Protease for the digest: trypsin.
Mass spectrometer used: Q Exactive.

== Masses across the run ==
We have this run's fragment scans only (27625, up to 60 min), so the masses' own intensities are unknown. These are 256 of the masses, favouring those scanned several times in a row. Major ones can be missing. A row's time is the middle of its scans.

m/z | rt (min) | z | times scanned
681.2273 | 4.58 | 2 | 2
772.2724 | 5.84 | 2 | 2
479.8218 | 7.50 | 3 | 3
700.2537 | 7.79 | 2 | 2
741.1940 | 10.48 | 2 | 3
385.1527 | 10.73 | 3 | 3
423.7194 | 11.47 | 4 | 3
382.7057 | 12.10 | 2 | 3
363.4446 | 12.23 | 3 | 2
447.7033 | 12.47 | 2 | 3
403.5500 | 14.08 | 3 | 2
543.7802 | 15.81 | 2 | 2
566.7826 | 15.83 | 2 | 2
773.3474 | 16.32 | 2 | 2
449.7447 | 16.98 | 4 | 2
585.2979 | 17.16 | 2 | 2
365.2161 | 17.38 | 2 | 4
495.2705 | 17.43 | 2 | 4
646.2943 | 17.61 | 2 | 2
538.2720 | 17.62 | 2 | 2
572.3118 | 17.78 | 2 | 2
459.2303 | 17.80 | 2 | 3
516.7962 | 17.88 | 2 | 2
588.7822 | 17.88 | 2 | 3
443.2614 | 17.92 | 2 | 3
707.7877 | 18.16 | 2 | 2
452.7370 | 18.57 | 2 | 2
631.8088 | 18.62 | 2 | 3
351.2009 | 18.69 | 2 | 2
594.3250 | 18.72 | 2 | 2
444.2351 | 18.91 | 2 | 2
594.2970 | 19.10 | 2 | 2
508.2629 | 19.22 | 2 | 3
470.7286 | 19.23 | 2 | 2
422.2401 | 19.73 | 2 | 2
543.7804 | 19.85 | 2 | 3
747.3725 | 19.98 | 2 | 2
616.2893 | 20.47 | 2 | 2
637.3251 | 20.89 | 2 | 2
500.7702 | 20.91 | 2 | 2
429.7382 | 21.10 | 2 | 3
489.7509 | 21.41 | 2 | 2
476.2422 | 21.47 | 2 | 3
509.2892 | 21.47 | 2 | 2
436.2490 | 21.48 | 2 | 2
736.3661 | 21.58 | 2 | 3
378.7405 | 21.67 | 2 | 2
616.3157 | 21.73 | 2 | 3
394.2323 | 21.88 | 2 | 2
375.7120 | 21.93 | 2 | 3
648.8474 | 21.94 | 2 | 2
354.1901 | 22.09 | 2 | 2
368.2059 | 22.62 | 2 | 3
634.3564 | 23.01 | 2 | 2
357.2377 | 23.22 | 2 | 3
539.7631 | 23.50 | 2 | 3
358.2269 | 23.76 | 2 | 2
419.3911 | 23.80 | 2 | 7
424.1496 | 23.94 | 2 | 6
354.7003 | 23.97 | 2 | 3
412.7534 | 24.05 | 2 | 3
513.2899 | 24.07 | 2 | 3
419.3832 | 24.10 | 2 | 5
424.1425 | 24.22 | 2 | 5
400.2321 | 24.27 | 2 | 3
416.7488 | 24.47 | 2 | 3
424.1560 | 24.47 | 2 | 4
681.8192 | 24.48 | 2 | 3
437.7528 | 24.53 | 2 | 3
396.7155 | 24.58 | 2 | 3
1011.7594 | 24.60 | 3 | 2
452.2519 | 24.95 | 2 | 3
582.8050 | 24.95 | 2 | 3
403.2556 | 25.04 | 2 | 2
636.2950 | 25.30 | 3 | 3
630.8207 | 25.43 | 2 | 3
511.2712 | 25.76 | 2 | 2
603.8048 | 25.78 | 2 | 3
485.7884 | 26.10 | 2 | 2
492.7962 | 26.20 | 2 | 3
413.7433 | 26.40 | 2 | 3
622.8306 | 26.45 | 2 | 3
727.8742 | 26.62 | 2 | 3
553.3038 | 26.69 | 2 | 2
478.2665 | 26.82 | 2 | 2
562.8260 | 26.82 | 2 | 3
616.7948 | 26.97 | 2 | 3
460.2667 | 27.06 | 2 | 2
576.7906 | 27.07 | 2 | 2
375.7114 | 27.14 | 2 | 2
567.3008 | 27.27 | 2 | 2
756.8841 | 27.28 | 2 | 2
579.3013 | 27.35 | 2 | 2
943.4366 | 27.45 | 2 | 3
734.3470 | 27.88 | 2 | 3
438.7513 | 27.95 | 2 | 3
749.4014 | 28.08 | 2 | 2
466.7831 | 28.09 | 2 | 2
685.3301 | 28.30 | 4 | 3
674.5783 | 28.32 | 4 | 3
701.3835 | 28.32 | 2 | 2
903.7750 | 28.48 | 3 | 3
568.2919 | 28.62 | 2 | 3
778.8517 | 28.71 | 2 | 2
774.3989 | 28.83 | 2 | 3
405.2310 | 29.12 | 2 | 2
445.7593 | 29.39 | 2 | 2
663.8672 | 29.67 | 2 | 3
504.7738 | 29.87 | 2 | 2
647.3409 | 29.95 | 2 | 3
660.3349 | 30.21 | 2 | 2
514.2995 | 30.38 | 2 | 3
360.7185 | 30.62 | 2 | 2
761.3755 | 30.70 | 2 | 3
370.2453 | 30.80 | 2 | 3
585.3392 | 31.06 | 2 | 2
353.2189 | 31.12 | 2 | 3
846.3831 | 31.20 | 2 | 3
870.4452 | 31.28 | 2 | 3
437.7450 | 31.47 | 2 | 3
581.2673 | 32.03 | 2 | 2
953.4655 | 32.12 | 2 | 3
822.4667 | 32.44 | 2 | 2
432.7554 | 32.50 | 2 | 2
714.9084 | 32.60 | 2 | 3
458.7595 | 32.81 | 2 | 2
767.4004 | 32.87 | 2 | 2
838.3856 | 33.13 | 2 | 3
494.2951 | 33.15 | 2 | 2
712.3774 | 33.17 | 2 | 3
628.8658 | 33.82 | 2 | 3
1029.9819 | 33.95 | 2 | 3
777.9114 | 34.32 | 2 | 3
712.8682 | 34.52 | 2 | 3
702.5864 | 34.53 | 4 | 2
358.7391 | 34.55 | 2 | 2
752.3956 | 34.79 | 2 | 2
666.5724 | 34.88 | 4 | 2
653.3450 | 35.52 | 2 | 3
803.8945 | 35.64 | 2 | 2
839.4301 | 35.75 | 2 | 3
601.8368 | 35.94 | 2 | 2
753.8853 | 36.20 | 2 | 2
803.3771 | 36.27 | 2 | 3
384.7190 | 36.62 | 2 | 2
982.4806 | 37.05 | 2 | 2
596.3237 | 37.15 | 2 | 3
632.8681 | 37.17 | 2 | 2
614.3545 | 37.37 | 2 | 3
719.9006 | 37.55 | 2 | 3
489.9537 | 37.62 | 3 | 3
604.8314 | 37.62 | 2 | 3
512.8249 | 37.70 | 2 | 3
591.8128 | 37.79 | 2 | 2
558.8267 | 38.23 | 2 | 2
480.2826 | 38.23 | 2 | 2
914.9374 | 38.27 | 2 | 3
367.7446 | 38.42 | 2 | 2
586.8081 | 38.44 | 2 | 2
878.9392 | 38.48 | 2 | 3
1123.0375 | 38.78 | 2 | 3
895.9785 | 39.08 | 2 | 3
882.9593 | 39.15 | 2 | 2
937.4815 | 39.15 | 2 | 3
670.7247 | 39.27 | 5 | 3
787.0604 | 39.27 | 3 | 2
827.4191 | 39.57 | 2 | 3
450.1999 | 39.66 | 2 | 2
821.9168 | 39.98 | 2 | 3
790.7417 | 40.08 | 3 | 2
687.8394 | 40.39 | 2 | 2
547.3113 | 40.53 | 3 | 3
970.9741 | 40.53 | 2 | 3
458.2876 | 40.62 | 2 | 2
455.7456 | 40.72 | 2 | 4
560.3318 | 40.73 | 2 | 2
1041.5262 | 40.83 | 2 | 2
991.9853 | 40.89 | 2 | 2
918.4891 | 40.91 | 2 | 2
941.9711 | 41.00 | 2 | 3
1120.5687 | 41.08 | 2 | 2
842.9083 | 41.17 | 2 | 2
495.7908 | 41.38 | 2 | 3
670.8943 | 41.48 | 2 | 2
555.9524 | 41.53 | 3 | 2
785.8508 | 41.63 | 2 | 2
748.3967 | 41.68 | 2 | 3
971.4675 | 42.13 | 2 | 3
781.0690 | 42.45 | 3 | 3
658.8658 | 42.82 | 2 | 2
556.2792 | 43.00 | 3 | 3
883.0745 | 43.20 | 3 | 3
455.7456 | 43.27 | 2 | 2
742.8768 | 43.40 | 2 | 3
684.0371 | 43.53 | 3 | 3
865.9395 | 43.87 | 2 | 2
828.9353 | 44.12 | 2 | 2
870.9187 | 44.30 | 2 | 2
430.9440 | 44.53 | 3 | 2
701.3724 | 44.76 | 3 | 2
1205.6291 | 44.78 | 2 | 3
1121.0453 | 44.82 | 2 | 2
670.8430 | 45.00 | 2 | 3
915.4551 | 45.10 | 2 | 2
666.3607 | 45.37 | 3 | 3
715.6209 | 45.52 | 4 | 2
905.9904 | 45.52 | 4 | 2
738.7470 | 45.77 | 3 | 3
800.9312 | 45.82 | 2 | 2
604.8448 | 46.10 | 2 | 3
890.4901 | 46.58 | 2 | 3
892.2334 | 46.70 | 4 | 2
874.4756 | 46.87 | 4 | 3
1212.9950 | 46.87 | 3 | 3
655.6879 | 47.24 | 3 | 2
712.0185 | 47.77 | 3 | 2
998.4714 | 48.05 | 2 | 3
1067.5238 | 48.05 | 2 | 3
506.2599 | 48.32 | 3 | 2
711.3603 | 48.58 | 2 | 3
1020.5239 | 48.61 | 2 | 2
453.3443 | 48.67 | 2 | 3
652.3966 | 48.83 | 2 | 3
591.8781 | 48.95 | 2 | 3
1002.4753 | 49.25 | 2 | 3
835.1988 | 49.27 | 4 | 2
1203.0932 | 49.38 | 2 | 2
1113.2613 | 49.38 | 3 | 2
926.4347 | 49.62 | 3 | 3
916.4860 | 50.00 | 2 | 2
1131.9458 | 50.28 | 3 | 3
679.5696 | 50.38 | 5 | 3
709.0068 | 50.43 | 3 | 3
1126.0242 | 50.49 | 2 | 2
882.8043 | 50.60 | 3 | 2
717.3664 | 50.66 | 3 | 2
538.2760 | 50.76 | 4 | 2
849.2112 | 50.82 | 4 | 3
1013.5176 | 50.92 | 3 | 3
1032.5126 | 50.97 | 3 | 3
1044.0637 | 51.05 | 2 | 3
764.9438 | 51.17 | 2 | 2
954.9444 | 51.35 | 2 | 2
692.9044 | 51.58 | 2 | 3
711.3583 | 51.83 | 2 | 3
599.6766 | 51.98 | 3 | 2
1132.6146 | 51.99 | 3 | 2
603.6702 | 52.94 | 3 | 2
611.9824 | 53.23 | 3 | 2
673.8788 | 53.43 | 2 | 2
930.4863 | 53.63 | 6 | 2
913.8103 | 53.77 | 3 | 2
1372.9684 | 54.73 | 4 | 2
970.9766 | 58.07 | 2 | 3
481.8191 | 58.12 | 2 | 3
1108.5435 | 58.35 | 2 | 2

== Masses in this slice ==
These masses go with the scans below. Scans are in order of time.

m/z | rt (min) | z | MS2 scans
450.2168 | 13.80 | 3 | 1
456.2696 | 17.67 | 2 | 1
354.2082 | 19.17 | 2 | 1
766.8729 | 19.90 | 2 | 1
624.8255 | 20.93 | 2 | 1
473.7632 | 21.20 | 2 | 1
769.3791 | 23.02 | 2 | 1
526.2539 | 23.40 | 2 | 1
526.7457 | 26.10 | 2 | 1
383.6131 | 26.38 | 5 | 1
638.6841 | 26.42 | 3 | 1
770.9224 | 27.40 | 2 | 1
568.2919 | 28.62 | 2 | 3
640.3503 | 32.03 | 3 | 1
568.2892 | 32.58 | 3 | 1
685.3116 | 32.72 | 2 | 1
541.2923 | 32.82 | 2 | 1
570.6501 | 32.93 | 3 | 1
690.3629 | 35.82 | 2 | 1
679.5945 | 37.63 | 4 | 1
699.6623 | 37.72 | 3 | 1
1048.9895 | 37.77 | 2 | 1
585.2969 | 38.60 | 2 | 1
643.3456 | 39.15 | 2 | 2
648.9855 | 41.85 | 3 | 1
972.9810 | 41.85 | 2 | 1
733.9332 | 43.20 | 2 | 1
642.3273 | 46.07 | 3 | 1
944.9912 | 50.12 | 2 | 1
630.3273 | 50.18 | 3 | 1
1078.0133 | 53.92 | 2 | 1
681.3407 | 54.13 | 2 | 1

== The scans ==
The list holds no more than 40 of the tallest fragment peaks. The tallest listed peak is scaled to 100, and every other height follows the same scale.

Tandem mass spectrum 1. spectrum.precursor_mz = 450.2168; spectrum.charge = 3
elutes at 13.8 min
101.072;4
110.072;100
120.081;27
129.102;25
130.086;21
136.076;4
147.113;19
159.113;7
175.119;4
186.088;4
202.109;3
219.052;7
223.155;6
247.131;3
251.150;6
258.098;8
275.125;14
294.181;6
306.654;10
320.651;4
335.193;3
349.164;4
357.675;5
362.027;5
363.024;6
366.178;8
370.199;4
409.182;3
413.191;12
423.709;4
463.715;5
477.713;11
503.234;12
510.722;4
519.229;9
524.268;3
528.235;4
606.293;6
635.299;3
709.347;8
Putative peptide: HHLDHGQETFK
Confidence: 99%
Competing matches: n/a
Interpreted peaks: immonium Q = 101.072 | immonium H = 110.072 | immonium F = 120.081 | y1-H2O = 129.102 | y1-NH3 = 130.086 | y1 = 147.113 | internal GQ = 186.088 | internal HL-CO = 223.155 | a2 = 247.131 | internal HL = 251.150 | b2 = 275.125 | y2 = 294.181 | b5++ = 320.651 | b6++ = 349.164 | internal HLD = 366.178 | b3-H2O = 370.199 | b7++ = 413.191 | y7++ = 423.709 | b8++ = 477.713 | b4 = 503.234 | b9-H2O++ = 519.229 | y4 = 524.268 | b9++ = 528.235 | y10++ = 606.293 | y5-NH3 = 635.299 | y6 = 709.347

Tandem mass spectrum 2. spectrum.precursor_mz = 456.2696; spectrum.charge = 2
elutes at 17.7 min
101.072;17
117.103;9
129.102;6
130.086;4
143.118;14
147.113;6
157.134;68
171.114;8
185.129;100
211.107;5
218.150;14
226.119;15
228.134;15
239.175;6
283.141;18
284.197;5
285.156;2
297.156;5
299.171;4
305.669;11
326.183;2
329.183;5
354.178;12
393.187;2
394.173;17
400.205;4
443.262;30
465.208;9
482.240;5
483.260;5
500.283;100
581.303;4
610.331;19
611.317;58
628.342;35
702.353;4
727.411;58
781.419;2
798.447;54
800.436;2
Putative peptide: IAVQGPQAK
Confidence: 99%
Competing matches: n/a
Interpreted peaks: immonium Q = 101.072 | y1-H2O = 129.102 | y1-NH3 = 130.086 | internal AV-CO = 143.118 | y1 = 147.113 | a2 = 157.134 | internal AV = 171.114 | b2 = 185.129 | y2 = 218.150 | internal PQ = 226.119 | internal VQ = 228.134 | internal QGP = 283.141 | b3 = 284.197 | internal VQG = 285.156 | internal PQA = 297.156 | internal AVQ = 299.171 | y3-NH3 = 329.183 | internal GPQA = 354.178 | y4 = 443.262 | y5-NH3 = 483.260 | y5 = 500.283 | y6-NH3 = 611.317 | y6 = 628.342 | y7 = 727.411 | y8-NH3 = 781.419 | y8 = 798.447

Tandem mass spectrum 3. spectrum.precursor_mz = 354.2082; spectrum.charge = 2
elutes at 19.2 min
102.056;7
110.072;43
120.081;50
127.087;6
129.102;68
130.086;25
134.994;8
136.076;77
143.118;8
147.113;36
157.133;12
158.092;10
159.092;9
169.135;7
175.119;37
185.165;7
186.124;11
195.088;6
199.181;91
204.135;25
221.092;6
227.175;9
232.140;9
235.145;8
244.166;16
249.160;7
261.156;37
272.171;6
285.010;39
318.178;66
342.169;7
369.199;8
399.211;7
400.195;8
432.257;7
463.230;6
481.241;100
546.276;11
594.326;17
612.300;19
Putative peptide: LIYGGGK
Confidence: 99%
Competing matches: n/a
Interpreted peaks: y1-H2O = 129.102 | y1-NH3 = 130.086 | immonium Y = 136.076 | y1 = 147.113 | y2-H2O = 186.124 | a2 = 199.181 | y2 = 204.135 | internal YG = 221.092 | b2 = 227.175 | y3 = 261.156 | y4 = 318.178 | y5 = 481.241 | y6 = 594.326

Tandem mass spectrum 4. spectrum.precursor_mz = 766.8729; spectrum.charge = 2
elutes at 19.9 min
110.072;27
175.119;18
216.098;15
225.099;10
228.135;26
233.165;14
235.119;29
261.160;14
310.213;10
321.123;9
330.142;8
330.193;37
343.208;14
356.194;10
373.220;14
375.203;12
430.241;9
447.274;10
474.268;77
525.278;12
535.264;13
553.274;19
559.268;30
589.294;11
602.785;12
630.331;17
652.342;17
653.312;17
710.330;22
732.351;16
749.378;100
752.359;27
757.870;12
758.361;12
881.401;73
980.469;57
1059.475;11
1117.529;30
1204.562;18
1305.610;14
Putative peptide: INTSHVEYDTPTR
Confidence: 99%
Competing matches: n/a
Interpreted peaks: immonium H = 110.072 | y1 = 175.119 | internal NT = 216.098 | internal SH = 225.099 | b2 = 228.135 | y3-NH3 = 356.194 | y3 = 373.220 | y4 = 474.268 | a5 = 525.278 | b5-H2O = 535.264 | b5 = 553.274 | y9++ = 559.268 | y5 = 589.294 | y10++ = 602.785 | b6 = 652.342 | y11++ = 653.312 | y12++ = 710.330 | y6 = 752.359 | p-H2O++ = 757.870 | p-NH3++ = 758.361 | y7 = 881.401 | y8 = 980.469 | b9 = 1059.475 | y9 = 1117.529 | y10 = 1204.562 | y11 = 1305.610

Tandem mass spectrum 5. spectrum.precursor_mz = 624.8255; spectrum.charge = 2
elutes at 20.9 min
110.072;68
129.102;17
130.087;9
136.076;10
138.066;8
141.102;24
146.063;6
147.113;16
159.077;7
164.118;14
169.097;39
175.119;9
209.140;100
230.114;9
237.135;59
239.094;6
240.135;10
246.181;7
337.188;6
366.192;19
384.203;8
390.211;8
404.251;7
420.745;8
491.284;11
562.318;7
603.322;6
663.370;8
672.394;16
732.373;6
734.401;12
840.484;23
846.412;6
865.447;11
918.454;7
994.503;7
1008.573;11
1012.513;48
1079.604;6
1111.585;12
Putative peptide: HVFMATASGTVK
Confidence: 99%
Competing matches: n/a
Interpreted peaks: immonium H = 110.072 | y1-H2O = 129.102 | y1-NH3 = 130.087 | y1 = 147.113 | internal AS = 159.077 | a2 = 209.140 | b2 = 237.135 | y2 = 246.181 | b3-H2O = 366.192 | b3 = 384.203 | y4 = 404.251 | y5 = 491.284 | y6 = 562.318 | y7 = 663.370 | y8 = 734.401 | y9 = 865.447 | y10-H2O = 994.503 | y10 = 1012.513 | y11 = 1111.585

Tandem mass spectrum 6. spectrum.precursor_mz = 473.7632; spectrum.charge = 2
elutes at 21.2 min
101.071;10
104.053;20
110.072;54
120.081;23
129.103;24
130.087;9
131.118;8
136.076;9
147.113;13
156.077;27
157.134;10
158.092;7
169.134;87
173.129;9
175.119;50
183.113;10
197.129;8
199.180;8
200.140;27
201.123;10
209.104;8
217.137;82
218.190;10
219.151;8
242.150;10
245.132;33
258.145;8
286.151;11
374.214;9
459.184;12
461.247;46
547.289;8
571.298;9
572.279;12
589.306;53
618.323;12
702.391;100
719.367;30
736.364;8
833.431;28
Putative peptide: LMLQSAQR
Confidence: 99%
Competing matches: n/a
Interpreted peaks: immonium Q = 101.071 | immonium M = 104.053 | y1-NH3 = 158.092 | y1 = 175.119 | a2 = 217.137 | internal LQ = 242.150 | b2 = 245.132 | y2-NH3 = 286.151 | y3 = 374.214 | y4 = 461.247 | y5-H2O = 571.298 | y5-NH3 = 572.279 | y5 = 589.306 | y6 = 702.391 | y7 = 833.431

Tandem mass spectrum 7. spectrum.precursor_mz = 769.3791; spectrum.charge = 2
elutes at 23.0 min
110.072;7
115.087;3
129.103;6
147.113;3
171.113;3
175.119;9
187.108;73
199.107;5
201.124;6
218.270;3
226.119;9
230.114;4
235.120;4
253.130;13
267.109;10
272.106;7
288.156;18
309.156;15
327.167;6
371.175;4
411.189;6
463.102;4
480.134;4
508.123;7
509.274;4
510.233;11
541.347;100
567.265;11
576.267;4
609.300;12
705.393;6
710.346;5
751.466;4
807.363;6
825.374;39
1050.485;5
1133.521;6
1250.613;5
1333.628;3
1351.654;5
Putative peptide: HESGVVTDPQTVTPA
Confidence: 99%
Competing matches: n/a
Interpreted peaks: immonium H = 110.072 | internal TP-CO = 171.113 | y2 = 187.108 | internal TP = 199.107 | internal VT = 201.124 | internal PQ = 226.119 | internal QT = 230.114 | b2 = 267.109 | y3 = 288.156 | internal PQT-H2O = 309.156 | internal PQT = 327.167 | b5 = 510.233 | b11-H2O++ = 567.265 | b11++ = 576.267 | b6 = 609.300 | b7 = 710.346 | b8-H2O = 807.363 | b8 = 825.374 | b10 = 1050.485 | b11-H2O = 1133.521 | b12 = 1250.613 | b13-H2O = 1333.628 | b13 = 1351.654

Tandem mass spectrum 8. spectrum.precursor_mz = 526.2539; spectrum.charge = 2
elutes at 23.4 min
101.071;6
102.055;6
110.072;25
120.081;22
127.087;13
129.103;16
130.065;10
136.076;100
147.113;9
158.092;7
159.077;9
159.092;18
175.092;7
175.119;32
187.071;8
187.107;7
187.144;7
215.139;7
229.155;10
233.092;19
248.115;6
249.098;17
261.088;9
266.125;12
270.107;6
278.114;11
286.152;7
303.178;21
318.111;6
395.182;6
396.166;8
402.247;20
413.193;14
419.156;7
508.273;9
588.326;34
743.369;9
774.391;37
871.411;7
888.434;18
Putative peptide: YNGEWVGAR
Confidence: 99%
Competing matches: n/a
Interpreted peaks: immonium E = 102.055 | immonium Y = 136.076 | y1-NH3 = 158.092 | internal GE-CO = 159.077 | immonium W = 159.092 | y1 = 175.119 | internal GE = 187.071 | b2-NH3 = 261.088 | b2 = 278.114 | y3-NH3 = 286.152 | y3 = 303.178 | b3-NH3 = 318.111 | y4 = 402.247 | y5 = 588.326 | y7 = 774.391 | y8-NH3 = 871.411 | y8 = 888.434

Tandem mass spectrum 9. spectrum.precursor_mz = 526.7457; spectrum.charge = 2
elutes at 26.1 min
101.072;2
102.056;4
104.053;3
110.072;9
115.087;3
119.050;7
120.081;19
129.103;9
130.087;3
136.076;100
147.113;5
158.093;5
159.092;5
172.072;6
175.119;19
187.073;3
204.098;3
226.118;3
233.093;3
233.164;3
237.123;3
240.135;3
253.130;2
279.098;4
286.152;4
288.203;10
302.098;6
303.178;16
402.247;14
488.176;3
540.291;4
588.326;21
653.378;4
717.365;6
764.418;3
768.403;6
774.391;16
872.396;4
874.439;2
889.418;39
Compared with scan 8, the neutral mass is about 0.98 Da heavier. The peaks in common include that scan's y1, y3, y4, y5 and y7. Shifted by that mass: scan 8's b2 to 279.098, y8 to 889.418.
Putative peptide: YN(deam)GEWVGAR
Confidence: 99%
Competing matches: n/a
Interpreted peaks: immonium E = 102.056 | immonium Y = 136.076 | y1-NH3 = 158.093 | immonium W = 159.092 | y1 = 175.119 | internal GE = 187.073 | b2 = 279.098 | y3-NH3 = 286.152 | internal N(deam)GE = 302.098 | y3 = 303.178 | y4 = 402.247 | internal N(deam)GEW = 488.176 | y5 = 588.326 | y6 = 717.365 | y7 = 774.391 | y8-NH3 = 872.396 | y8 = 889.418

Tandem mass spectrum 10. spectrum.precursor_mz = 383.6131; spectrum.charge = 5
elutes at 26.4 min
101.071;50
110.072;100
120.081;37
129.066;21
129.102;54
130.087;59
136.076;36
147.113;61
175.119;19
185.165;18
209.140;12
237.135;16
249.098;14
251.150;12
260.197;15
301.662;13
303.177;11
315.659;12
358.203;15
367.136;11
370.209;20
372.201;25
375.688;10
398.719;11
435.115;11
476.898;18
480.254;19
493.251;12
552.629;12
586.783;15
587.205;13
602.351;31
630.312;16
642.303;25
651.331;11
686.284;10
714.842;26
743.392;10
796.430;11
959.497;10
Putative peptide: LGAQHVHLVYGHGGDLLK
Confidence: 90%
Competing matches: n/a
Interpreted peaks: immonium Q = 101.071 | immonium H = 110.072 | internal GA = 129.066 | y1-H2O = 129.102 | y1-NH3 = 130.087 | immonium Y = 136.076 | y1 = 147.113 | internal HV-CO = 209.140 | internal HV = 237.135 | internal HL = 251.150 | y2 = 260.197 | internal HGGD = 367.136 | b4 = 370.209 | b7++ = 372.201 | y8++ = 398.719 | y9++ = 480.254 | y6 = 602.351 | b7 = 743.392 | y8 = 796.430 | y9 = 959.497

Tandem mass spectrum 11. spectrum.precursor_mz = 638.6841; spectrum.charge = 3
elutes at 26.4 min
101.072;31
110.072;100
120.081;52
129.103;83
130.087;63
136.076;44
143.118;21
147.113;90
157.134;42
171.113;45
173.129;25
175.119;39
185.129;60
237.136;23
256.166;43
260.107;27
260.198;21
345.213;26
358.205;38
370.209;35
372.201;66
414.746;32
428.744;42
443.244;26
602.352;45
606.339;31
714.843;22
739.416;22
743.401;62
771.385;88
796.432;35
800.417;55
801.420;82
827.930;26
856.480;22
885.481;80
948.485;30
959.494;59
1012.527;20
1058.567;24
The same neutral mass as scan 10, at another charge and at about the same time. Recurring here: that scan's b4, b7, b7++, y1, y2, y6, y8 and y9.
Putative peptide: LGAQHVHLVYGHGGDLLK
Confidence: 99%
Competing matches: n/a
Interpreted peaks: immonium Q = 101.072 | immonium H = 110.072 | y1-H2O = 129.103 | y1-NH3 = 130.087 | immonium Y = 136.076 | a2 = 143.118 | y1 = 147.113 | b2 = 171.113 | internal HV = 237.136 | y2 = 260.198 | b4 = 370.209 | b7++ = 372.201 | b8++ = 428.744 | y6 = 602.352 | b6 = 606.339 | y7 = 739.416 | b7 = 743.401 | b15++ = 771.385 | y8 = 796.432 | b16++ = 827.930 | b8 = 856.480 | y9 = 959.494 | y10 = 1058.567

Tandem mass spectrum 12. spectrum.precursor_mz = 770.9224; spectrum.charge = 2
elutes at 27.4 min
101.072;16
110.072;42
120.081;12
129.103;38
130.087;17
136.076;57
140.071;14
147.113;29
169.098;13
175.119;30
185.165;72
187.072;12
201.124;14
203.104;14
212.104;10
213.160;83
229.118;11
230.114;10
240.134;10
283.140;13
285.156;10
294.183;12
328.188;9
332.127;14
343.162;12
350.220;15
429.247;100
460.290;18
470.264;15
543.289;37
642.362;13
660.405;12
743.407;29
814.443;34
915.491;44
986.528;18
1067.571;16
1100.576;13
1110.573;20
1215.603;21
Putative peptide: VLLDNATATVNPGQK
Confidence: 99%
Competing matches: n/a
Interpreted peaks: immonium Q = 101.072 | y1-H2O = 129.103 | y1-NH3 = 130.087 | y1 = 147.113 | a2 = 185.165 | internal TV = 201.124 | internal NP = 212.104 | b2 = 213.160 | internal LD = 229.118 | internal PGQ = 283.140 | internal LDN = 343.162 | y4 = 429.247 | y5 = 543.289 | y6 = 642.362 | y7 = 743.407 | y8 = 814.443 | y9 = 915.491 | y10 = 986.528 | y11 = 1100.576 | y12 = 1215.603

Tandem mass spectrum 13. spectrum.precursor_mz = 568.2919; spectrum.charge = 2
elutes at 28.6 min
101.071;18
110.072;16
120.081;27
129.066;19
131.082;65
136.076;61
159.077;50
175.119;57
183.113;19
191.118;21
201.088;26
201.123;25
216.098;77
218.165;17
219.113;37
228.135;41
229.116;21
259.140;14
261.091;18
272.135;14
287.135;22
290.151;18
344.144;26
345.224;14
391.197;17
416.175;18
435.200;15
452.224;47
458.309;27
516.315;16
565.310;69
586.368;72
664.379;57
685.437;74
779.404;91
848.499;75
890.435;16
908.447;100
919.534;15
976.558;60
Putative peptide: GAVEDVIYNR
Confidence: 99%
Competing matches: n/a
Interpreted peaks: a2 = 101.071 | b2 = 129.066 | immonium Y = 136.076 | y1 = 175.119 | internal VE-CO = 201.123 | b3 = 228.135 | internal VE = 229.116 | y2-NH3 = 272.135 | internal VED = 344.144 | internal IYN = 391.197 | y3-NH3 = 435.200 | y3 = 452.224 | y4 = 565.310 | y5 = 664.379 | y6 = 779.404 | y7-H2O = 890.435 | y7 = 908.447
Probably co-isolated: SAGAYVQIVAR (2+), giving b2 = 159.077 | b3 = 216.098 | b4 = 287.135 | y3 = 345.224 | y4 = 458.309 | y5 = 586.368 | y6 = 685.437 | y7 = 848.499 | y8 = 919.534 | y9 = 976.558

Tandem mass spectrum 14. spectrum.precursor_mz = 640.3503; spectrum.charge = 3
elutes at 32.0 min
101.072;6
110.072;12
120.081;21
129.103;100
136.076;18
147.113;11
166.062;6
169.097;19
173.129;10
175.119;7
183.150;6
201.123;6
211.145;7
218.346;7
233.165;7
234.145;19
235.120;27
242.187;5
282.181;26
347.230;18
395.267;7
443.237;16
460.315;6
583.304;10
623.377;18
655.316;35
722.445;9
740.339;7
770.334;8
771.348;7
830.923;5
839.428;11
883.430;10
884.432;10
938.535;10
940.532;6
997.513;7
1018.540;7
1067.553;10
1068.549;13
Putative peptide: IKPHTQFESEVYILSK
Confidence: 99%
Competing matches: n/a
Interpreted peaks: immonium Q = 101.072 | immonium H = 110.072 | immonium F = 120.081 | y1-H2O = 129.103 | immonium Y = 136.076 | y1 = 147.113 | y2 = 234.145 | b2 = 242.187 | y3 = 347.230 | y4 = 460.315 | y5 = 623.377 | y6 = 722.445 | internal PHTQFE = 740.339 | y14-NH3++ = 830.923 | y14++ = 839.428 | y9 = 1067.553 | b9 = 1068.549

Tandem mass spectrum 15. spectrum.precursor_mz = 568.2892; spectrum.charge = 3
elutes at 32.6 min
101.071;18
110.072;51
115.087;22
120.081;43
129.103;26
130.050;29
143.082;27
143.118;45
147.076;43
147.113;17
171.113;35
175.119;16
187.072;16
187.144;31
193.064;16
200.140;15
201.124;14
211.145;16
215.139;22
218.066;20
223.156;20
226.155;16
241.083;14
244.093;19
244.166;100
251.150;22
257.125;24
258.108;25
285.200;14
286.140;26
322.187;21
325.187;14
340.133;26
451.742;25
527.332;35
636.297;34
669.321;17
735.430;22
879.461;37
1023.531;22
Putative peptide: no peptide assigned

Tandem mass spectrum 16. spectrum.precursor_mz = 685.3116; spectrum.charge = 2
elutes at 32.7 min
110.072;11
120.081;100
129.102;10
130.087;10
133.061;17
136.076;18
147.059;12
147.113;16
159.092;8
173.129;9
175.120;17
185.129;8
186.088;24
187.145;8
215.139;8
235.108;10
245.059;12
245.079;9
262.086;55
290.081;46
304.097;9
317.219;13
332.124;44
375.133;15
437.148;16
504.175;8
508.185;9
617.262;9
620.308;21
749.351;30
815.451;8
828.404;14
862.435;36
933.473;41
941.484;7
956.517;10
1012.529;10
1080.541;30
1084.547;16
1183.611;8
Putative peptide: DC(pam)FALEC(pam)EAVK
Confidence: 99%
Competing matches: n/a
Interpreted peaks: immonium F = 120.081 | y1-H2O = 129.102 | y1-NH3 = 130.087 | y1 = 147.113 | internal AL = 185.129 | a2 = 262.086 | b2 = 290.081 | internal EC(pam) = 304.097 | y3 = 317.219 | internal C(pam)EA = 375.133 | b3 = 437.148 | internal EC(pam)EA = 504.175 | b4 = 508.185 | y5 = 620.308 | y6 = 749.351 | y7 = 862.435 | y8 = 933.473 | y9 = 1080.541

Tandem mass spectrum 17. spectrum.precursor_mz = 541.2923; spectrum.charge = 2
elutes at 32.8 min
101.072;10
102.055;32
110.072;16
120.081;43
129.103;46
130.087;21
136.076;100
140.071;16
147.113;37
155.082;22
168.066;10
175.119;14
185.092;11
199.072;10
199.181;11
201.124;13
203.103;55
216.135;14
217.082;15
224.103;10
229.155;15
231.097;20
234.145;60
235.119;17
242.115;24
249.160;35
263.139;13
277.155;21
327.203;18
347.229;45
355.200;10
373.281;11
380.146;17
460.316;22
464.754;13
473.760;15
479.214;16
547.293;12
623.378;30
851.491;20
Putative peptide: TESYEVLLK
Confidence: 90%
Competing matches: n/a
Interpreted peaks: immonium E = 102.055 | y1-H2O = 129.103 | y1-NH3 = 130.087 | immonium Y = 136.076 | y1 = 147.113 | a2 = 203.103 | b2 = 231.097 | y3 = 373.281 | internal ESY = 380.146 | internal SYEV = 479.214 | y7 = 851.491

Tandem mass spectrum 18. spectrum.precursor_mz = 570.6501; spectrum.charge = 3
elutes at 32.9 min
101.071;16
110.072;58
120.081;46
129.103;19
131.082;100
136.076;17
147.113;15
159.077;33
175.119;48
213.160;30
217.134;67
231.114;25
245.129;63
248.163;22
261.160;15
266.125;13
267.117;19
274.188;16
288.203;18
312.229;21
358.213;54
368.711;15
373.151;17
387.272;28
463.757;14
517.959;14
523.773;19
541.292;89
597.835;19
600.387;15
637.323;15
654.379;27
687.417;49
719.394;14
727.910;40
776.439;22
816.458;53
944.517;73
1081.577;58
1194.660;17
Putative peptide: SAPFLIHQESNVIVR
Confidence: 99%
Competing matches: n/a
Interpreted peaks: immonium Q = 101.071 | immonium H = 110.072 | immonium F = 120.081 | a2 = 131.082 | b2 = 159.077 | y1 = 175.119 | internal VI = 213.160 | internal PF-CO = 217.134 | internal PF = 245.129 | internal FL = 261.160 | internal HQ = 266.125 | y2 = 274.188 | internal VIV = 312.229 | internal PFL = 358.213 | y3 = 387.272 | y8-H2O++ = 463.757 | y13+++ = 517.959 | y9++ = 541.292 | y10++ = 597.835 | y5 = 600.387 | y11++ = 654.379 | y6 = 687.417 | y12-NH3++ = 719.394 | y12++ = 727.910 | y13++ = 776.439 | y7 = 816.458 | y8 = 944.517 | y9 = 1081.577 | y10 = 1194.660

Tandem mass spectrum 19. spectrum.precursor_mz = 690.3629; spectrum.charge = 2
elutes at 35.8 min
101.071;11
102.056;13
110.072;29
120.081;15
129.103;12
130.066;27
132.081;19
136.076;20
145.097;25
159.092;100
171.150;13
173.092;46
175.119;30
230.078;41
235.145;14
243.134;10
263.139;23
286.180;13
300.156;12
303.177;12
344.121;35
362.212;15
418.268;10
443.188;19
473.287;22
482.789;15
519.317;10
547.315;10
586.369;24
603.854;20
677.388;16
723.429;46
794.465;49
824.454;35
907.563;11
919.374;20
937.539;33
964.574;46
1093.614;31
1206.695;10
Putative peptide: NDNVIFSATGITK
Confidence: 99%
Competing matches: n/a
Interpreted peaks: immonium F = 120.081 | y1-H2O = 129.103 | b2 = 230.078 | b3 = 344.121 | y4 = 418.268 | b4 = 443.188 | y5 = 519.317 | y7 = 677.388 | y8 = 824.454 | y9 = 937.539
Probably co-isolated: TALEGLAHLAVQR (2+), giving b2 = 173.092 | y1 = 175.119 | y2 = 303.177 | y4 = 473.287 | y5 = 586.369 | y6 = 723.429 | y7 = 794.465 | y9 = 964.574 | y10 = 1093.614 | y11 = 1206.695

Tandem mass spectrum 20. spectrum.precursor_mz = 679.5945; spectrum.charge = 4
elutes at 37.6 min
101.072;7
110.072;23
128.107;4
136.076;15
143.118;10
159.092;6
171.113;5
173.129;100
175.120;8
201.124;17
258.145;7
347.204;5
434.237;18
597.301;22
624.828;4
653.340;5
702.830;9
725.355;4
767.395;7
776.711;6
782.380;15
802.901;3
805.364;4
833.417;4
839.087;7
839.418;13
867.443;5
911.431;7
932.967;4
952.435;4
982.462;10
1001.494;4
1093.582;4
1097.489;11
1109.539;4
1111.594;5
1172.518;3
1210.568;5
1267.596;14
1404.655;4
Putative peptide: SLGLQNTHFLTVHGLDAEGQYSTAR
Confidence: 99%
Competing matches: n/a
Interpreted peaks: immonium Q = 101.072 | immonium H = 110.072 | immonium Y = 136.076 | internal LG-CO = 143.118 | internal LG = 171.113 | a2 = 173.129 | y1 = 175.120 | b2 = 201.124 | b3 = 258.145 | y3 = 347.204 | y4 = 434.237 | y5 = 597.301 | y13++ = 702.830 | y6 = 725.355 | y7 = 782.380 | y23+++ = 839.087 | y23+++ 13C = 839.418 | y8 = 911.431 | y17++ = 932.967 | y9 = 982.462 | y18++ = 1001.494 | b10-H2O = 1093.582 | y10 = 1097.489 | b10 = 1111.594 | y11 = 1210.568 | y12 = 1267.596 | y13 = 1404.655

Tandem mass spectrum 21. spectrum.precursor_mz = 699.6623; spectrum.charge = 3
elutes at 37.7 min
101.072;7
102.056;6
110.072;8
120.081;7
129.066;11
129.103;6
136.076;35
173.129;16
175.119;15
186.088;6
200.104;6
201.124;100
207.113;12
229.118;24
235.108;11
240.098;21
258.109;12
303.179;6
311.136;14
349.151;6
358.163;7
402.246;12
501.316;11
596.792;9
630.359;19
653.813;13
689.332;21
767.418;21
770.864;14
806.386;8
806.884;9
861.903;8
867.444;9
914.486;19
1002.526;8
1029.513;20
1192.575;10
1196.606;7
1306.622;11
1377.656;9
Putative peptide: DIEQAYANYDFHEVVQR
Confidence: 99%
Competing matches: n/a
Interpreted peaks: immonium Q = 101.072 | immonium E = 102.056 | immonium H = 110.072 | immonium F = 120.081 | immonium Y = 136.076 | y1 = 175.119 | internal AN = 186.088 | internal QA = 200.104 | a2 = 201.124 | internal AY-CO = 207.113 | b2 = 229.118 | internal AY = 235.108 | internal EQ-H2O = 240.098 | internal EQ = 258.109 | y2 = 303.179 | internal YAN = 349.151 | b3 = 358.163 | y3 = 402.246 | y4 = 501.316 | y9++ = 596.792 | y5 = 630.359 | y10++ = 653.813 | y11++ = 689.332 | y6 = 767.418 | y12++ = 770.864 | y13++ = 806.386 | y13++ 13C = 806.884 | y14-NH3++ = 861.903 | y7 = 914.486 | y8 = 1029.513 | y9 = 1192.575 | y10 = 1306.622 | y11 = 1377.656

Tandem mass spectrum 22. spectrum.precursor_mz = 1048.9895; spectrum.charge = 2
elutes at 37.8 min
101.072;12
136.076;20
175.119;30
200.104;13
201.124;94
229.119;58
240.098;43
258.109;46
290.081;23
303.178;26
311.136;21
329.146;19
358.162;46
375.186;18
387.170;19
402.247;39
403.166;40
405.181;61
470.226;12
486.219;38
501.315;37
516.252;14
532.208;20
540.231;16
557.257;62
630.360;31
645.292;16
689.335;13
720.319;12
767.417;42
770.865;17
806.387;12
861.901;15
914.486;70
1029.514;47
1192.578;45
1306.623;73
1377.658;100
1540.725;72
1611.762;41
The same neutral mass as scan 21, in a different charge state and at about the same time. Shared peaks include that scan's y7, y8, y9, y10, y11, y11++, y12++ and y13++.
Putative peptide: DIEQAYANYDFHEVVQR
Confidence: 99%
Competing matches: n/a
Interpreted peaks: immonium Q = 101.072 | immonium Y = 136.076 | y1 = 175.119 | internal QA = 200.104 | a2 = 201.124 | b2 = 229.119 | internal EQ-H2O = 240.098 | internal EQ = 258.109 | y2 = 303.178 | internal EQA-H2O = 311.136 | internal EQA = 329.146 | b3 = 358.162 | y3 = 402.247 | b4 = 486.219 | y4 = 501.315 | b5-NH3 = 540.231 | b5 = 557.257 | y5 = 630.360 | y11++ = 689.335 | b6 = 720.319 | y6 = 767.417 | y12++ = 770.865 | y13++ = 806.387 | y14-NH3++ = 861.901 | y7 = 914.486 | y8 = 1029.514 | y9 = 1192.578 | y10 = 1306.623 | y11 = 1377.658 | y12 = 1540.725 | y13 = 1611.762

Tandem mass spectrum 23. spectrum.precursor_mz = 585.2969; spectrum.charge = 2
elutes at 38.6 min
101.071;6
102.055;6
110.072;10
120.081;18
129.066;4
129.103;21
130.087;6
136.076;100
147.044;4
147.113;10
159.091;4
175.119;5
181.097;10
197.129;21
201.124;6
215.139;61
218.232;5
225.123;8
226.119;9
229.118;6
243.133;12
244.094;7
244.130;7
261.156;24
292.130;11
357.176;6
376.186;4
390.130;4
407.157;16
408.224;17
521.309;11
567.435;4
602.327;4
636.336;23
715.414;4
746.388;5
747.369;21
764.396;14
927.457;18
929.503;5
Putative peptide: ELYQDLFNK
Confidence: 65%
Competing matches: EIYQDLFNK (confidence 35%)
The I/L forms fit the peaks equally well.
Interpreted peaks, assuming the first: immonium Q = 101.071 | a1 = 102.055 | immonium F = 120.081 | y1-H2O = 129.103 | y1-NH3 = 130.087 | immonium Y = 136.076 | y1 = 147.113 | internal DL-CO = 201.124 | a2 = 215.139 | b2-H2O = 225.123 | internal DL = 229.118 | b2 = 243.133 | internal QD = 244.094 | y2-NH3 = 244.130 | y2 = 261.156 | internal YQ = 292.130 | internal QDL = 357.176 | internal DLF = 376.186 | internal YQD = 407.157 | y3 = 408.224 | y4 = 521.309 | y5 = 636.336 | y6-H2O = 746.388 | y6-NH3 = 747.369 | y6 = 764.396 | y7 = 927.457

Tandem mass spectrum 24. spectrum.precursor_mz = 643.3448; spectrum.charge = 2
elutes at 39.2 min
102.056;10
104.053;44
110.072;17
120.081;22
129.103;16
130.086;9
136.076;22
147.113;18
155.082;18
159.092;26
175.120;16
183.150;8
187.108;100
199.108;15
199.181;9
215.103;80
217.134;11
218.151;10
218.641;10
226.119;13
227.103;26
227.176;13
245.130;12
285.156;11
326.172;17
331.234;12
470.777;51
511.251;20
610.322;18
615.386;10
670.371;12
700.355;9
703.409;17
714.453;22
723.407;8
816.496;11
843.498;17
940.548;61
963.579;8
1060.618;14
Putative peptide: DVMPEVNAVLAK
Confidence: 99%
Competing matches: n/a
Interpreted peaks: immonium E = 102.056 | immonium M = 104.053 | y1-H2O = 129.103 | y1-NH3 = 130.086 | y1 = 147.113 | a2 = 187.108 | internal PE-CO = 199.108 | b2 = 215.103 | y2 = 218.151 | internal PE = 227.103 | internal VNA = 285.156 | internal PEV = 326.172 | y3 = 331.234 | y9++ = 470.777 | internal PEVNA = 511.251 | internal PEVNAV = 610.322 | y6 = 615.386 | y7 = 714.453 | y8 = 843.498 | y9 = 940.548

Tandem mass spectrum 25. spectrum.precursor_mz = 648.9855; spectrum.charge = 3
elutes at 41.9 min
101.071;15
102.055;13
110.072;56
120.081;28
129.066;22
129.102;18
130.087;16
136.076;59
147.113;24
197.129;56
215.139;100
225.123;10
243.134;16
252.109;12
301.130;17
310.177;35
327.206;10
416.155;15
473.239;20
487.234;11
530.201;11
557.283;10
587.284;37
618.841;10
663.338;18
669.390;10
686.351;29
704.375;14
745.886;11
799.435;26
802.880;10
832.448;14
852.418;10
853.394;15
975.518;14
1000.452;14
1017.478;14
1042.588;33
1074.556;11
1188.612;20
Putative peptide: EIVDYHNFQLVNYYK
Confidence: 90%
Competing matches: n/a
Interpreted peaks: immonium Q = 101.071 | a1 = 102.055 | immonium H = 110.072 | immonium F = 120.081 | y1-H2O = 129.102 | y1-NH3 = 130.087 | immonium Y = 136.076 | y1 = 147.113 | a2 = 215.139 | b2-H2O = 225.123 | b2 = 243.134 | internal HN = 252.109 | internal YH = 301.130 | y2 = 310.177 | internal LVN = 327.206 | internal DYH = 416.155 | y3 = 473.239 | internal DYHN = 530.201 | y4 = 587.284 | y10++ = 663.338 | y5 = 686.351 | y6 = 799.435 | b8-H2O = 1000.452 | y8 = 1074.556 | y9 = 1188.612

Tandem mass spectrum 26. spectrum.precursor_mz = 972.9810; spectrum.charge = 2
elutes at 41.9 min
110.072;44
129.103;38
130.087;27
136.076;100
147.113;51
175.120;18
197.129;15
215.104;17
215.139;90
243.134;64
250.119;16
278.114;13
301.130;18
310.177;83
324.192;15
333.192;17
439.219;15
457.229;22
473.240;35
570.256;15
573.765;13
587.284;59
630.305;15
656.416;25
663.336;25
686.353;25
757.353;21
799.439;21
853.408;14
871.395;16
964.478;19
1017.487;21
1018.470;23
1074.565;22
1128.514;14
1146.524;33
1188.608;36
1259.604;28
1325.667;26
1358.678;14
Same neutral mass as scan 25, at another charge and at about the same time. Shared peaks include that scan's y2, y3, y4, y5, y6, y8, y9 and y10++.
Putative peptide: EIVDYHNFQLVNYYK
Confidence: 99%
Competing matches: n/a
Interpreted peaks: immonium H = 110.072 | y1-H2O = 129.103 | y1-NH3 = 130.087 | immonium Y = 136.076 | y1 = 147.113 | internal VD = 215.104 | a2 = 215.139 | b2 = 243.134 | internal NY-CO = 250.119 | internal NY = 278.114 | internal YH = 301.130 | y2 = 310.177 | b3-H2O = 324.192 | b4-H2O = 439.219 | b4 = 457.229 | y3 = 473.240 | y4-NH3 = 570.256 | b9++ = 573.765 | y4 = 587.284 | b10++ = 630.305 | y10++ = 663.336 | y5 = 686.353 | b6 = 757.353 | y6 = 799.439 | b7 = 871.395 | b8 = 1018.470 | y8 = 1074.565 | b9-H2O = 1128.514 | b9 = 1146.524 | y9 = 1188.608 | b10 = 1259.604 | y10 = 1325.667 | b11 = 1358.678

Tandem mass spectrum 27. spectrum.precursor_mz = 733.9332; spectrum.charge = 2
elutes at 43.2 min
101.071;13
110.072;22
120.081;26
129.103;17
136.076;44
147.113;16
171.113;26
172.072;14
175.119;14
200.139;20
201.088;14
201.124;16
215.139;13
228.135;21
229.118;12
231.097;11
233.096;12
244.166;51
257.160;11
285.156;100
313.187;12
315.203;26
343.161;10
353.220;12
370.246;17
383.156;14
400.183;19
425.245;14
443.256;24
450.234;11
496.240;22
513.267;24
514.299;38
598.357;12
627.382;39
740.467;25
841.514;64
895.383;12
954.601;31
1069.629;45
Putative peptide: LGNLDITIIAQAPK
Confidence: 99%
Competing matches: n/a
Interpreted peaks: immonium Q = 101.071 | y1-H2O = 129.103 | y1 = 147.113 | b2 = 171.113 | internal GN = 172.072 | internal NL-CO = 200.139 | internal LD-CO = 201.124 | internal IT = 215.139 | internal NL = 228.135 | internal LD = 229.118 | y2 = 244.166 | a3 = 257.160 | b3 = 285.156 | internal IAQ = 313.187 | y3 = 315.203 | internal NLD = 343.161 | internal GNLD = 400.183 | b5-NH3 = 496.240 | b5 = 513.267 | y5 = 514.299 | y6 = 627.382 | y7 = 740.467 | y8 = 841.514 | y9 = 954.601 | y10 = 1069.629

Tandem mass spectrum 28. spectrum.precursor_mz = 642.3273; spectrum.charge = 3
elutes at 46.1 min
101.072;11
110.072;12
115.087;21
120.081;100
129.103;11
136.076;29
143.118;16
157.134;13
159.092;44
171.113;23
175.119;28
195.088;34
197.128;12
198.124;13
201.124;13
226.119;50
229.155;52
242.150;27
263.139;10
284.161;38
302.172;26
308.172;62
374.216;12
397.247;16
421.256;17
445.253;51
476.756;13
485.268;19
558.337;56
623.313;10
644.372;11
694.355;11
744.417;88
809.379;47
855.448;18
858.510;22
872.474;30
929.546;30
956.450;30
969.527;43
Putative peptide: GHLISDADFPQWLAQAR
Confidence: 99%
Competing matches: n/a
Interpreted peaks: immonium Q = 101.072 | immonium H = 110.072 | immonium F = 120.081 | immonium W = 159.092 | y1 = 175.119 | b2 = 195.088 | internal PQ-CO = 198.124 | internal IS = 201.124 | internal PQ = 226.119 | b3 = 308.172 | y3 = 374.216 | b4 = 421.256 | y4 = 445.253 | y8-NH3++ = 476.756 | y8++ = 485.268 | y5 = 558.337 | b6 = 623.313 | b7 = 694.355 | y6 = 744.417 | b8 = 809.379 | y7-NH3 = 855.448 | y7 = 872.474 | b9 = 956.450 | y8 = 969.527

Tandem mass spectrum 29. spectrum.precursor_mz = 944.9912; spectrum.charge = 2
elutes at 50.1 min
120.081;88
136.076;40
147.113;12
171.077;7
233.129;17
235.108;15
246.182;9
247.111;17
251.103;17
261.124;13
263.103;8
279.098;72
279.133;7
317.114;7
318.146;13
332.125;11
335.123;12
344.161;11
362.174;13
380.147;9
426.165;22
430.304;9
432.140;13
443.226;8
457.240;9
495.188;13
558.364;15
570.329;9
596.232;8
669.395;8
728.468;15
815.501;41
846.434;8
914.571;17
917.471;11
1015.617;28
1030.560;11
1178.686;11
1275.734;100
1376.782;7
Putative peptide: YDFSTPYTVSGIQALVK
Confidence: 99%
Competing matches: n/a
Interpreted peaks: immonium F = 120.081 | immonium Y = 136.076 | y1 = 147.113 | internal PY-CO = 233.129 | internal FS = 235.108 | y2 = 246.182 | a2 = 251.103 | internal PY = 261.124 | internal DF = 263.103 | b2 = 279.098 | internal TPY-H2O = 344.161 | internal TPY = 362.174 | b3 = 426.165 | y4 = 430.304 | b4-H2O = 495.188 | y5 = 558.364 | b5-H2O = 596.232 | y7 = 728.468 | y8 = 815.501 | y9 = 914.571 | y10 = 1015.617 | y11 = 1178.686 | y12 = 1275.734 | y13 = 1376.782

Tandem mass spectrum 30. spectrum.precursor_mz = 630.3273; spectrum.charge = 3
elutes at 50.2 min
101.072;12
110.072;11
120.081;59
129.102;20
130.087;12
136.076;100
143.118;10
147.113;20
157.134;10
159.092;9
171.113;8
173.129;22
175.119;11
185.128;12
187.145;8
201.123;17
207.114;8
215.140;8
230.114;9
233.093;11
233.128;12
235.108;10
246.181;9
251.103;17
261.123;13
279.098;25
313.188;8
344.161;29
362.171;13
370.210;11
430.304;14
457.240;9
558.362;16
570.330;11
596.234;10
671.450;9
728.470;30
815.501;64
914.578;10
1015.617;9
Same neutral mass as scan 29, in a different charge state and at about the same time. The peaks in common include that scan's y1, y2, y4, y5, y7, y8, y9 and y10.
Putative peptide: YDFSTPYTVSGIQALVK
Confidence: 99%
Competing matches: n/a
Interpreted peaks: immonium Q = 101.072 | immonium F = 120.081 | y1-H2O = 129.102 | y1-NH3 = 130.087 | immonium Y = 136.076 | internal GI-CO = 143.118 | y1 = 147.113 | internal AL-CO = 157.134 | internal GI = 171.113 | internal TV-CO = 173.129 | internal AL = 185.128 | internal TV = 201.123 | internal FS-CO = 207.114 | internal PY-CO = 233.128 | internal FS = 235.108 | y2 = 246.181 | a2 = 251.103 | internal PY = 261.123 | b2 = 279.098 | internal IQA = 313.188 | internal TPY-H2O = 344.161 | internal TPY = 362.171 | internal GIQA = 370.210 | y4 = 430.304 | y5 = 558.362 | b5-H2O = 596.234 | y6 = 671.450 | y7 = 728.470 | y8 = 815.501 | y9 = 914.578 | y10 = 1015.617

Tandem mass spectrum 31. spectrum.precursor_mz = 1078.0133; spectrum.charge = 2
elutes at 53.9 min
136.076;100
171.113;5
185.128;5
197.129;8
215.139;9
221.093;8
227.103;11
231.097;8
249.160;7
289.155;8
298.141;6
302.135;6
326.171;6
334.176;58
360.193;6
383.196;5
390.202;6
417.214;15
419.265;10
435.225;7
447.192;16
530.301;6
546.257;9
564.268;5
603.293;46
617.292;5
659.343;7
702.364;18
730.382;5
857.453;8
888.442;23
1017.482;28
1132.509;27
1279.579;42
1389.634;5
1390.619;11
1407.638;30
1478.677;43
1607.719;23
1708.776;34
Putative peptide: LGYLTEAQFDEWVRPEAM
Confidence: 99%
Competing matches: n/a
Interpreted peaks: immonium Y = 136.076 | b2 = 171.113 | internal LT-H2O = 197.129 | internal LT = 215.139 | y2 = 221.093 | internal PE = 227.103 | internal TE = 231.097 | internal PEA = 298.141 | internal TEA = 302.135 | b3 = 334.176 | internal GYLT = 435.225 | y4 = 447.192 | b5-H2O = 530.301 | y5 = 603.293 | b6-H2O = 659.343 | y6 = 702.364 | b7-H2O = 730.382 | y7 = 888.442 | y8 = 1017.482 | y9 = 1132.509 | y10 = 1279.579 | y11-H2O = 1389.634 | y11-NH3 = 1390.619 | y11 = 1407.638 | y12 = 1478.677 | y13 = 1607.719 | y14 = 1708.776

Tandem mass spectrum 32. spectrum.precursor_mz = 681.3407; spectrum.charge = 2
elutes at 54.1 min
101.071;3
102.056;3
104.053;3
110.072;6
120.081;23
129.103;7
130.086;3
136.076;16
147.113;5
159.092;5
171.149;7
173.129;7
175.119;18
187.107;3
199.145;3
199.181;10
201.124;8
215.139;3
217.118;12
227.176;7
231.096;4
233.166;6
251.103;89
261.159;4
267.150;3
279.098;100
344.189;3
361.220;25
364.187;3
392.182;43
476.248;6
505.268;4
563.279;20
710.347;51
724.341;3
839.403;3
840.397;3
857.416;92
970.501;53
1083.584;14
Putative peptide: DYLLFFSDSVR
Confidence: 99%
Competing matches: n/a
Interpreted peaks: immonium F = 120.081 | immonium Y = 136.076 | y1 = 175.119 | internal SV = 187.107 | internal LL-CO = 199.181 | internal LL = 227.176 | internal LF-CO = 233.166 | a2 = 251.103 | internal LF = 261.159 | b2 = 279.098 | y3-NH3 = 344.189 | y3 = 361.220 | a3 = 364.187 | b3 = 392.182 | y4 = 476.248 | b4 = 505.268 | y5 = 563.279 | y6 = 710.347 | y7-H2O = 839.403 | y7-NH3 = 840.397 | y7 = 857.416 | y8 = 970.501 | y9 = 1083.584

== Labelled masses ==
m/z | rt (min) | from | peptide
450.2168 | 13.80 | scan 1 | HHLDHGQETFK
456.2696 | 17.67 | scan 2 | IAVQGPQAK
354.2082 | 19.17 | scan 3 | LIYGGGK
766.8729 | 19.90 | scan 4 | INTSHVEYDTPTR
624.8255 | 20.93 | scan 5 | HVFMATASGTVK
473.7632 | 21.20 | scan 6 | LMLQSAQR
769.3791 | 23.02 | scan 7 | HESGVVTDPQTVTPA
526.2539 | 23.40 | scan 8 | YNGEWVGAR
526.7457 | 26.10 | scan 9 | YN(deam)GEWVGAR
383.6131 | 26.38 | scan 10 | LGAQHVHLVYGHGGDLLK
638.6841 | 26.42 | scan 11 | LGAQHVHLVYGHGGDLLK
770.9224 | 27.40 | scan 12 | VLLDNATATVNPGQK
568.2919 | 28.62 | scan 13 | GAVEDVIYNR
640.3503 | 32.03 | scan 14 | IKPHTQFESEVYILSK
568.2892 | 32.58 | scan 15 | not assigned
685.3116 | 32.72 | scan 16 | DC(pam)FALEC(pam)EAVK
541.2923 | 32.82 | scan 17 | TESYEVLLK
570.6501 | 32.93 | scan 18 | SAPFLIHQESNVIVR
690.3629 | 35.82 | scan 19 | NDNVIFSATGITK
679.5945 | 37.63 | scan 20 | SLGLQNTHFLTVHGLDAEGQYSTAR
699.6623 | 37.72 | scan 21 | DIEQAYANYDFHEVVQR
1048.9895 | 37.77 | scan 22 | DIEQAYANYDFHEVVQR
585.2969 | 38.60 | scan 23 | ELYQDLFNK (I or L uncertain)
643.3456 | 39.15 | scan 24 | DVMPEVNAVLAK
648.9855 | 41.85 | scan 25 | EIVDYHNFQLVNYYK
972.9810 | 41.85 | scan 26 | EIVDYHNFQLVNYYK
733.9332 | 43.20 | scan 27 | LGNLDITIIAQAPK
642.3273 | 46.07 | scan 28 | GHLISDADFPQWLAQAR
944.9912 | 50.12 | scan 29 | YDFSTPYTVSGIQALVK
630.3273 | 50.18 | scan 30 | YDFSTPYTVSGIQALVK
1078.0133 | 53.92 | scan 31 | LGYLTEAQFDEWVRPEAM
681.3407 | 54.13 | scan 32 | DYLLFFSDSVR